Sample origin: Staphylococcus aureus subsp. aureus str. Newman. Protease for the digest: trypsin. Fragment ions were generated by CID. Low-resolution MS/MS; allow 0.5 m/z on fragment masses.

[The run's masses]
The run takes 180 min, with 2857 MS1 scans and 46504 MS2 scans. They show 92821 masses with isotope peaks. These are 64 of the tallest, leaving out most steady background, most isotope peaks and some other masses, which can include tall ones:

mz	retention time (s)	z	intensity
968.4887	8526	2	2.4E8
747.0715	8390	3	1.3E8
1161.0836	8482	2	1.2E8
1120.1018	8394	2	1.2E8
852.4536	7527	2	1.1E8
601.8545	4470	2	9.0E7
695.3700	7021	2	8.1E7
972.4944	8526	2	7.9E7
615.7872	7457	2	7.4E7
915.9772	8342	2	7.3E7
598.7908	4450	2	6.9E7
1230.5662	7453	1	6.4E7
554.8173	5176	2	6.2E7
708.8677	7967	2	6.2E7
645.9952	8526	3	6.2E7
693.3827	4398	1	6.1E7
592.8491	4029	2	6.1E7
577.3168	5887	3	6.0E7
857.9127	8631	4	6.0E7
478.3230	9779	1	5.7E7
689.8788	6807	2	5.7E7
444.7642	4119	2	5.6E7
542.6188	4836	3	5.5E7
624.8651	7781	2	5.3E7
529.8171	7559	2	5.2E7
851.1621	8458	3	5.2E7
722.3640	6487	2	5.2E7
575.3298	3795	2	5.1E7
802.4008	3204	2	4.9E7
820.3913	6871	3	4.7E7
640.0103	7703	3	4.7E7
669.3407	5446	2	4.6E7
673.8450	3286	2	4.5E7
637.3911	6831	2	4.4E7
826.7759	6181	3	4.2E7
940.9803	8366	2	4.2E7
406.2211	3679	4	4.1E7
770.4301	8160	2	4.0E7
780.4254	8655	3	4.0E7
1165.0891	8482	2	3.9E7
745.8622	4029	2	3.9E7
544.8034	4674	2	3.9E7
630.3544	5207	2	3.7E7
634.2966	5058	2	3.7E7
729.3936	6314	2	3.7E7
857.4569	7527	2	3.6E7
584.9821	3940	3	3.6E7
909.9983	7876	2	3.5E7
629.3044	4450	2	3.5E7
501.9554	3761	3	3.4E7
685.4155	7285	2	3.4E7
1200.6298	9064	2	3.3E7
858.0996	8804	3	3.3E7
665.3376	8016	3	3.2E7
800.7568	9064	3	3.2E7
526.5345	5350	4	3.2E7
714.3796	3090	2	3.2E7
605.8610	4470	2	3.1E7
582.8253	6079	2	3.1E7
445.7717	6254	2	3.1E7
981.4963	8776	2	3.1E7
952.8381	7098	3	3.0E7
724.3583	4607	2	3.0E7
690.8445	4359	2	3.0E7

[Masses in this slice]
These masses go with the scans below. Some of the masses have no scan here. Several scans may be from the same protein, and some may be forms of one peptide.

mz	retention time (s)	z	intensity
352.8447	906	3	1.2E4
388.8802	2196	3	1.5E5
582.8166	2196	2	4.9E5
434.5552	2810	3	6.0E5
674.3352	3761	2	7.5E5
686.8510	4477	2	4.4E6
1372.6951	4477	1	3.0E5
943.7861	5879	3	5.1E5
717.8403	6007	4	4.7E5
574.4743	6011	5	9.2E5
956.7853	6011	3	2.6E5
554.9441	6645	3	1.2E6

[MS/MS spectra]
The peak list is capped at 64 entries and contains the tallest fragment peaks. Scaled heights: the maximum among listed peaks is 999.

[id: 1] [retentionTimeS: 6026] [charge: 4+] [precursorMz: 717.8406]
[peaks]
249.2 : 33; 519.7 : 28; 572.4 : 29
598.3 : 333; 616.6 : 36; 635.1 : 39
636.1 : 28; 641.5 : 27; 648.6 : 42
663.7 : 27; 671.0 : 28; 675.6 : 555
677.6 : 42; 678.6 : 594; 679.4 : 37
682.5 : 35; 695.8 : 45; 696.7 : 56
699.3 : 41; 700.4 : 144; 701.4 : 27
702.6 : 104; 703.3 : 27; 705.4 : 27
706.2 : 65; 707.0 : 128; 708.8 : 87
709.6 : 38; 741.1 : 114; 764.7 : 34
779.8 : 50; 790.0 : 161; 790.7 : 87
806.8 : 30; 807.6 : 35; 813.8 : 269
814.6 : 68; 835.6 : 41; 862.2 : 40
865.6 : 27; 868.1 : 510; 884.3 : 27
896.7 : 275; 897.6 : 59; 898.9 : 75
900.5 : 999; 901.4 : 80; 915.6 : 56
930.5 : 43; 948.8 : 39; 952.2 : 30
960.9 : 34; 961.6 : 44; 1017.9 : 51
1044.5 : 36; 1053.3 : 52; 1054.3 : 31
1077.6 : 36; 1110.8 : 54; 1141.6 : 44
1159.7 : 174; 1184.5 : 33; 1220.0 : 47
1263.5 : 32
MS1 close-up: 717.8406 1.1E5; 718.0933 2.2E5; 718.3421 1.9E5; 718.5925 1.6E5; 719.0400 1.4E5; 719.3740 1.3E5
Best match: [+57.0215]-LPYAFDALEPHFDKETMEIHHDR [more likely than not, 70%]
From: Superoxide dismutase [Mn/Fe] 1 (sodA, P0A0J1), if the peptide is right
Peaks accounted for:
- y14 3+, 598.3
- y16 3+, 678.6
- y17 3+, 702.6
- y18 3+, 741.1
- y19 3+, 790.0
- y20 3+, 813.8
- b7, 835.6
- y21 3+, 868.1
- y14 2+, 896.7
- y22 3+, 900.5
- b8-H2O, 930.5
- y15 2+, 960.9
- b9, 1077.6

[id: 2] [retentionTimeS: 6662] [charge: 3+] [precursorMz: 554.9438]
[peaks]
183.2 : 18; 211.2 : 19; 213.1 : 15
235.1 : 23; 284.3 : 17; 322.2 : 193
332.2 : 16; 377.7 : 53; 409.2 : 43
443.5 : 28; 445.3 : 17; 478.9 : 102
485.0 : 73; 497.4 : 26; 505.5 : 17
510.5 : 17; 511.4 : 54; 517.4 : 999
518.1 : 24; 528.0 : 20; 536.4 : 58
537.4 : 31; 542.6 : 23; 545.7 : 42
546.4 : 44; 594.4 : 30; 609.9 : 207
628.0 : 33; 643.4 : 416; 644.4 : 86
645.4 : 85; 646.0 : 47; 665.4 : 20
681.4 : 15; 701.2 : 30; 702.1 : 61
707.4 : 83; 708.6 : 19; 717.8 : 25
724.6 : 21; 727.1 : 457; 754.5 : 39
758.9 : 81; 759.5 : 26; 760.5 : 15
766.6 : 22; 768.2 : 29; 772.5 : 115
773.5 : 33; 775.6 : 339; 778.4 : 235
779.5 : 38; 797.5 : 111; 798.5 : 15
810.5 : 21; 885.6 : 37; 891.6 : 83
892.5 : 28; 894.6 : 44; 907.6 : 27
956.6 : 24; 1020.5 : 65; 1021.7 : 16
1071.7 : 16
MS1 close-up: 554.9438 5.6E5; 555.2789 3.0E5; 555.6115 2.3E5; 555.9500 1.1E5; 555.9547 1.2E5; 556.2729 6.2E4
Best match: LPYAFDALEPHFDK [almost certain, 99%]
From: Superoxide dismutase [Mn/Fe] 1 (sodA, P0A0J1)
Peaks accounted for:
- b2, 211.2
- y5 2+, 322.2
- y3, 409.2
- y7 2+, 443.5
- y8 2+, 478.9
- y13 3+, 517.4
- y9 2+, 536.4
- y4, 546.4
- y10 2+, 609.9
- b11 2+, 628.0
- y5, 643.4
- y5 isotope, 644.4
- b6, 707.4
- b6 isotope, 708.6
- y12 2+, 727.1
- y6-H2O, 754.5
- b13 2+, 758.9
- y6, 772.5
- y6 isotope, 773.5
- y13 2+, 775.6
- b7, 778.4
- b7 isotope, 779.5
- y7, 885.6
- b8, 891.6
- b8 isotope, 892.5
- y8, 956.6
- b9, 1020.5
- b9 isotope, 1021.7

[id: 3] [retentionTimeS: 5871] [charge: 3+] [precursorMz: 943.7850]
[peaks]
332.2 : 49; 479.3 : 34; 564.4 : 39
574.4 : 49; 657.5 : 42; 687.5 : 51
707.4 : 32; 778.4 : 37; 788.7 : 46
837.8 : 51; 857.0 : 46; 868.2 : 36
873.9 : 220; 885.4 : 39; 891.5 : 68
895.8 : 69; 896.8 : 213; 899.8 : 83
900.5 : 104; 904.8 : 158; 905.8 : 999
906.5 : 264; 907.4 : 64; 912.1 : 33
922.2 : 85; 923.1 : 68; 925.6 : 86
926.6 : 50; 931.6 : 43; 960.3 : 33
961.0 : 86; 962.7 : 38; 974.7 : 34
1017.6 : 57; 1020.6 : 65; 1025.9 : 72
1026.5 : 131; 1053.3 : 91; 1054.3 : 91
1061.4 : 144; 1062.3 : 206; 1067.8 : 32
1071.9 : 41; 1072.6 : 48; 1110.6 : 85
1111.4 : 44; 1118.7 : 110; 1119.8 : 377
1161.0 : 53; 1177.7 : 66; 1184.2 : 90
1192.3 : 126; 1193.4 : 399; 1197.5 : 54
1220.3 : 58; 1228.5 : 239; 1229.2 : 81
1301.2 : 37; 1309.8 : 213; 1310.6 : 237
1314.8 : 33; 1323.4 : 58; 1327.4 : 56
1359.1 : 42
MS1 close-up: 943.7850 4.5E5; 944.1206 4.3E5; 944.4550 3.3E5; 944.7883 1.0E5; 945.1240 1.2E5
Against scan 2, the neutral mass is about 1166.52 Da heavier. Shared peaks include scan 2's b6, b7 and b9. Moved by the same mass, divided by the ion's charge: that scan's y5 2+ to 905.8 (y14 2+ here), y7 2+ to 1026.5 (y16 2+ here), y8 2+ to 1062.3 (y17 2+ here), y9 2+ to 1119.8 (y18 2+ here), y10 2+ to 1193.4 (y19 2+ here).
Best match: LPYAFDALEPHFDK[+8.0142]ETMEIHHDR[+10.0083] [almost certain, 99%]
From: Superoxide dismutase [Mn/Fe] 1 (sodA, P0A0J1)
Peaks accounted for:
- y10 2+, 657.5
- y5, 687.5
- b6, 707.4
- b7, 778.4
- y13 2+, 857.0
- y21 3+, 873.9
- y14 2+, 905.8
- y22 3+, 906.5
- y15-H2O 2+, 961.0
- b9, 1020.6
- y16 2+, 1026.5
- y17 2+, 1062.3
- b18 2+, 1071.9
- y18-H2O 2+, 1110.6
- y18 2+, 1119.8
- y9, 1177.7
- y19-H2O 2+, 1184.2
- y19 2+, 1193.4
- y20 2+, 1228.5
- b22 2+, 1323.4

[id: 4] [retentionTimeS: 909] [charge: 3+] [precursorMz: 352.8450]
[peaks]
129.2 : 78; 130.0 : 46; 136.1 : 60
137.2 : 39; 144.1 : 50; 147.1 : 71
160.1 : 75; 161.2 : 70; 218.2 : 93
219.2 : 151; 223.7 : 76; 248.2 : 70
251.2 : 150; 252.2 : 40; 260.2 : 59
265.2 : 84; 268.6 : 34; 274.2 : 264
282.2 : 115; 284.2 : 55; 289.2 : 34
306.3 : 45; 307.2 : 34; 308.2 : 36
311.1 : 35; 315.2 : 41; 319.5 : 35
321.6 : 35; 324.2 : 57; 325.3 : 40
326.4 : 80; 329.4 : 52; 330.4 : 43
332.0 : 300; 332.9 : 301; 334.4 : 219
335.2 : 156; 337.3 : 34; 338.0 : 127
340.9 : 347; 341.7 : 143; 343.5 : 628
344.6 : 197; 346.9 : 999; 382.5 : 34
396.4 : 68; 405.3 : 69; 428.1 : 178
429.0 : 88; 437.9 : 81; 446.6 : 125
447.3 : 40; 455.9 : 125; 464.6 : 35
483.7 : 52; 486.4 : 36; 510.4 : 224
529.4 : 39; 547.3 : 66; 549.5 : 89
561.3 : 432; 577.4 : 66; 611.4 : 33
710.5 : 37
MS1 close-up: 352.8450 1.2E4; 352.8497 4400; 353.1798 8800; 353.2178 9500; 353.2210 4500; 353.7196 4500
Best match: [+57.0215]-HHNTYVTK [about even, 60%]; alternatively HH[+57.0215]NTYVTK [less likely, 10%]; alternatively H[+57.0215]HNTYVTK [less likely, 5%]
The fragments leave the site open.
From: Superoxide dismutase [Mn/Fe] 1 (sodA, P0A0J1) (or a close relative), if the peptide is right
Fragments explained for the first candidate:
- imm(Y), 136.1
- y1, 147.1
- y2, 248.2
- b4-H2O 2+, 265.2
- b4 2+, 274.2
- y5 2+, 306.3
- b2, 332.0
- b3-H2O, 428.1
- b7 2+, 455.9
- y4, 510.4
- b4, 547.3
- y5, 611.4

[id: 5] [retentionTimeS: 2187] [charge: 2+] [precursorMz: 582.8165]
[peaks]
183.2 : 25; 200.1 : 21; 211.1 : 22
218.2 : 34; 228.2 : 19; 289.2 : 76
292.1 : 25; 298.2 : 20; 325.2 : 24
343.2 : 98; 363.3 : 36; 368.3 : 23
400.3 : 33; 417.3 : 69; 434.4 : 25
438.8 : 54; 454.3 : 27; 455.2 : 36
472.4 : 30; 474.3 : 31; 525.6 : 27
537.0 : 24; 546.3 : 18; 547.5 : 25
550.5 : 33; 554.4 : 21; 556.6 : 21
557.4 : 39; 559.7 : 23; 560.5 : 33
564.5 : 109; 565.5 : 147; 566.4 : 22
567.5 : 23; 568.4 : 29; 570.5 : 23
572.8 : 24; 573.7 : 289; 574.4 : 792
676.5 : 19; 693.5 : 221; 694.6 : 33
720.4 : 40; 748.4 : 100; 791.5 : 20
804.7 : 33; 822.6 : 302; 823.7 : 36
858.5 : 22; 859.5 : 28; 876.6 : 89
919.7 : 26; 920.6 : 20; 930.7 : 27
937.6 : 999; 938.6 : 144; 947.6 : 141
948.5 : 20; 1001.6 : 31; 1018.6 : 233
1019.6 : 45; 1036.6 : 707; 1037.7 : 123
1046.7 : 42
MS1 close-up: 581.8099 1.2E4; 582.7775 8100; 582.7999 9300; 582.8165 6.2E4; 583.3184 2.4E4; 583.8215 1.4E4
Best match: KVDELYQAAK [almost certain, 99%]
From: a variant or close relative of Superoxide dismutase [Mn/Fe] 1 (sodA, P0A0J1)
Peaks accounted for:
- y2, 218.2
- b2, 228.2
- y3, 289.2
- b3-H2O, 325.2
- b3, 343.2
- y4-NH3, 400.3
- y4, 417.3
- b4-H2O, 454.3
- b4-NH3, 455.2
- b4, 472.4
- a5, 557.4
- b5-H2O, 567.5
- b5-NH3, 568.4
- parent-H2O 2+, 573.7
- y6-NH3, 676.5
- y6, 693.5
- y6 isotope, 694.6
- b6, 748.4
- y7, 822.6
- y7 isotope, 823.7
- b7-H2O, 858.5
- b7-NH3, 859.5
- b7, 876.6
- y8, 937.6
- y8 isotope, 938.6
- b8, 947.6
- b8 isotope, 948.5
- b9-NH3, 1001.6
- b9, 1018.6
- y9, 1036.6
- y9 isotope, 1037.7

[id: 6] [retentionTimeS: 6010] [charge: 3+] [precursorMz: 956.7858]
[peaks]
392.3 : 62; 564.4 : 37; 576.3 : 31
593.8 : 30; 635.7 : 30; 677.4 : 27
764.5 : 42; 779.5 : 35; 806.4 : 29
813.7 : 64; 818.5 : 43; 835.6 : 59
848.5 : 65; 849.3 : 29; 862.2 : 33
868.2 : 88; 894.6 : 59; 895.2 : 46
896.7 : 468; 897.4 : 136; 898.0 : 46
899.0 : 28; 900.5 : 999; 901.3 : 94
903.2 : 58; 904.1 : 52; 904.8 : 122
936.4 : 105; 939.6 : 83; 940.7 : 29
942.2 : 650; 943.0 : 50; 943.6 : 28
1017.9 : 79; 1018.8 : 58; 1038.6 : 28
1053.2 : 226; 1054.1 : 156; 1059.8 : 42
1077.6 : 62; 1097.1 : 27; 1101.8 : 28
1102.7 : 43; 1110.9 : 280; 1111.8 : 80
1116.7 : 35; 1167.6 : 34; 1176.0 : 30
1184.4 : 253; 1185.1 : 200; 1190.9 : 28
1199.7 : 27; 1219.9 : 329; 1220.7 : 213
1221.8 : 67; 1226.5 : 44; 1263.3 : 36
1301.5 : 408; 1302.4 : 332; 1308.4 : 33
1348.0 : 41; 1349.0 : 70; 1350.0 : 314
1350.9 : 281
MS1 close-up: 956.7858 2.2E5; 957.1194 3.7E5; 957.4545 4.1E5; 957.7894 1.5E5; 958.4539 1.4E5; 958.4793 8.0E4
Best match: [+57.0215]-LPYAFDALEPHFDKETMEIHHDR [highly likely, 85%]
From: Superoxide dismutase [Mn/Fe] 1 (sodA, P0A0J1)
Peaks accounted for:
- y4, 564.4
- y5, 677.4
- b6, 764.5
- y12 2+, 779.5
- y6, 806.4
- b7, 835.6
- y14 2+, 896.7
- y22 3+, 900.5
- y8, 1038.6
- y17 2+, 1053.2
- b9, 1077.6
- y18 2+, 1110.9
- y9, 1167.6
- y19 2+, 1184.4
- y20 2+, 1219.9
- y21 2+, 1301.5
- y22 2+, 1350.0

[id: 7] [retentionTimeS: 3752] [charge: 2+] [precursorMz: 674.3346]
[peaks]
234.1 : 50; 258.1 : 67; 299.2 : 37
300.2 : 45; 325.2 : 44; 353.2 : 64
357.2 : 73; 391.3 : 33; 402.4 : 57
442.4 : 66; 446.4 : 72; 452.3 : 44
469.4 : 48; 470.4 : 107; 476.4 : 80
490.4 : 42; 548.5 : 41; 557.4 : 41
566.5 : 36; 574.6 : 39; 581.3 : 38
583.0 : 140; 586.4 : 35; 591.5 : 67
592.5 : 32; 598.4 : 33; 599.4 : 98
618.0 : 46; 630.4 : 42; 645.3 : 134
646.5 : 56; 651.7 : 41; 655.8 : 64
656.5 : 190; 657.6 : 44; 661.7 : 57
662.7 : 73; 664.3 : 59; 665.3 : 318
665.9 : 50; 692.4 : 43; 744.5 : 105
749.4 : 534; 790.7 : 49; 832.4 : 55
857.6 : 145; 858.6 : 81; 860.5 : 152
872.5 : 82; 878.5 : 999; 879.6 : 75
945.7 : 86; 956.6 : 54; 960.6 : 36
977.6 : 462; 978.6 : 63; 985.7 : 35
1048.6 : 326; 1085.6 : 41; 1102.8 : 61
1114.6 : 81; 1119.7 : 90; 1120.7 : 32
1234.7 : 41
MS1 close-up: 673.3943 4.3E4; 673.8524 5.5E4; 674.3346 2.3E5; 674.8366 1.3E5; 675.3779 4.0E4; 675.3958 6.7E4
Best match: LN[+0.9840]AAVEGTDLESK [almost certain, 98%]
From: Superoxide dismutase [Mn/Fe] 1 (sodA, P0A0J1)
Peaks accounted for:
- y2, 234.1
- b3, 300.2
- b4-H2O, 353.2
- a5, 442.4
- b5-H2O, 452.3
- b5, 470.4
- y4, 476.4
- b6-H2O, 581.3
- y5, 591.5
- y5 isotope, 592.5
- b6, 599.4
- y12 2+, 618.0
- b7, 656.5
- b7 isotope, 657.6
- parent-H2O 2+, 665.3
- y6, 692.4
- y7, 749.4
- y8-H2O, 860.5
- b9, 872.5
- y8, 878.5
- y8 isotope, 879.6
- y9-NH3, 960.6
- y9, 977.6
- y9 isotope, 978.6
- b10, 985.7
- y10, 1048.6
- b11, 1114.6
- y11, 1119.7
- y11 isotope, 1120.7
- y12, 1234.7

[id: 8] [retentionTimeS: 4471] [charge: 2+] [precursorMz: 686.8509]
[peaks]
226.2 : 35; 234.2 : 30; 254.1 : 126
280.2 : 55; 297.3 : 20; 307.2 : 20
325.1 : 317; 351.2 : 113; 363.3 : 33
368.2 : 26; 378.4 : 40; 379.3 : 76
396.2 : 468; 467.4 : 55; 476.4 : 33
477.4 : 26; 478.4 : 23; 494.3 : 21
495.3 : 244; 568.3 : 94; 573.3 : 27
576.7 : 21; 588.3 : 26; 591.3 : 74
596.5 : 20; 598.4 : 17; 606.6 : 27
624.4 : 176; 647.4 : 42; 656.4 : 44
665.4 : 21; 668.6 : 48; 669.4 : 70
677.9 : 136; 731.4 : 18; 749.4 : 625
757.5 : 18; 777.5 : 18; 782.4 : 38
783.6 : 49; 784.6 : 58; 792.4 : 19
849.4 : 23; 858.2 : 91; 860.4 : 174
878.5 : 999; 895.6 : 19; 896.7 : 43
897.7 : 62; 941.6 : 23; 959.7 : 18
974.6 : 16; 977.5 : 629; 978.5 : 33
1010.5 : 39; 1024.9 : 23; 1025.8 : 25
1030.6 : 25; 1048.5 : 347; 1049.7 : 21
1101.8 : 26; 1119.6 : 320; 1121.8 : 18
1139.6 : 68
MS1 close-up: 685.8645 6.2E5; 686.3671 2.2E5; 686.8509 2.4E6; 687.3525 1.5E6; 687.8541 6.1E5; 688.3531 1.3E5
Against scan 7, this peptide measures about 25.03 Da heavier. Shared peaks include that scan's y2, y4, y5, y7, y8, y9, y10 and y11. Shifted by that mass: scan 7's b3 to 325.1, b5 to 495.3, b6 to 624.4, b10 to 1010.5, b11 to 1139.6.
Best match: [+26.0157]-LNAAVEGTDLESK [highly likely, 85%]
From: Superoxide dismutase [Mn/Fe] 1 (sodA, P0A0J1)
Peaks accounted for:
- a2, 226.2
- y2, 234.2
- b2, 254.1
- a3, 297.3
- b3-H2O, 307.2
- b3, 325.1
- y3, 363.3
- a4, 368.2
- b4-H2O, 378.4
- b4-NH3, 379.3
- b4, 396.2
- a5, 467.4
- y4, 476.4
- b5, 495.3
- y5-H2O, 573.3
- y5, 591.3
- b6, 624.4
- parent-H2O 2+, 677.9
- y7-H2O, 731.4
- y7, 749.4
- b8, 782.4
- y8-H2O, 860.4
- y8, 878.5
- y9, 977.5
- y9 isotope, 978.5
- b10, 1010.5
- y10-H2O, 1030.6
- y10, 1048.5
- y10 isotope, 1049.7
- y11, 1119.6
- b11, 1139.6

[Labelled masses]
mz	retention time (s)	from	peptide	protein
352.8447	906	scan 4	[+57.0215]-HHNTYVTK (uncertain)	sodA (or a close relative), if the peptide is right
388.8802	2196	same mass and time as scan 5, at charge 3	KVDELYQAAK	a variant or close relative of sodA
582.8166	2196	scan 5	KVDELYQAAK	a variant or close relative of sodA
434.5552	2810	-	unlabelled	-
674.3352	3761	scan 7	LN[+0.9840]AAVEGTDLESK	sodA
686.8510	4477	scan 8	[+26.0157]-LNAAVEGTDLESK	sodA
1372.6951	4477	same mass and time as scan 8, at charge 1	[+26.0157]-LNAAVEGTDLESK	sodA
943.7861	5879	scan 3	LPYAFDALEPHFDK[+8.0142]ETMEIHHDR[+10.0083]	sodA
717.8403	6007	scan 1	[+57.0215]-LPYAFDALEPHFDKETMEIHHDR (uncertain)	sodA, if the peptide is right
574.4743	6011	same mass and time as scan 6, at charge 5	[+57.0215]-LPYAFDALEPHFDKETMEIHHDR	sodA
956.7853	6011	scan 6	[+57.0215]-LPYAFDALEPHFDKETMEIHHDR	sodA
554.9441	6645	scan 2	LPYAFDALEPHFDK	sodA

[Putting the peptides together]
- Scans 2, 3, 5, 6, 7 and 8: 4 peptides of Superoxide dismutase [Mn/Fe] 1 (sodA, P0A0J1) or of its close relatives. Scans 1 and 4 may belong here too.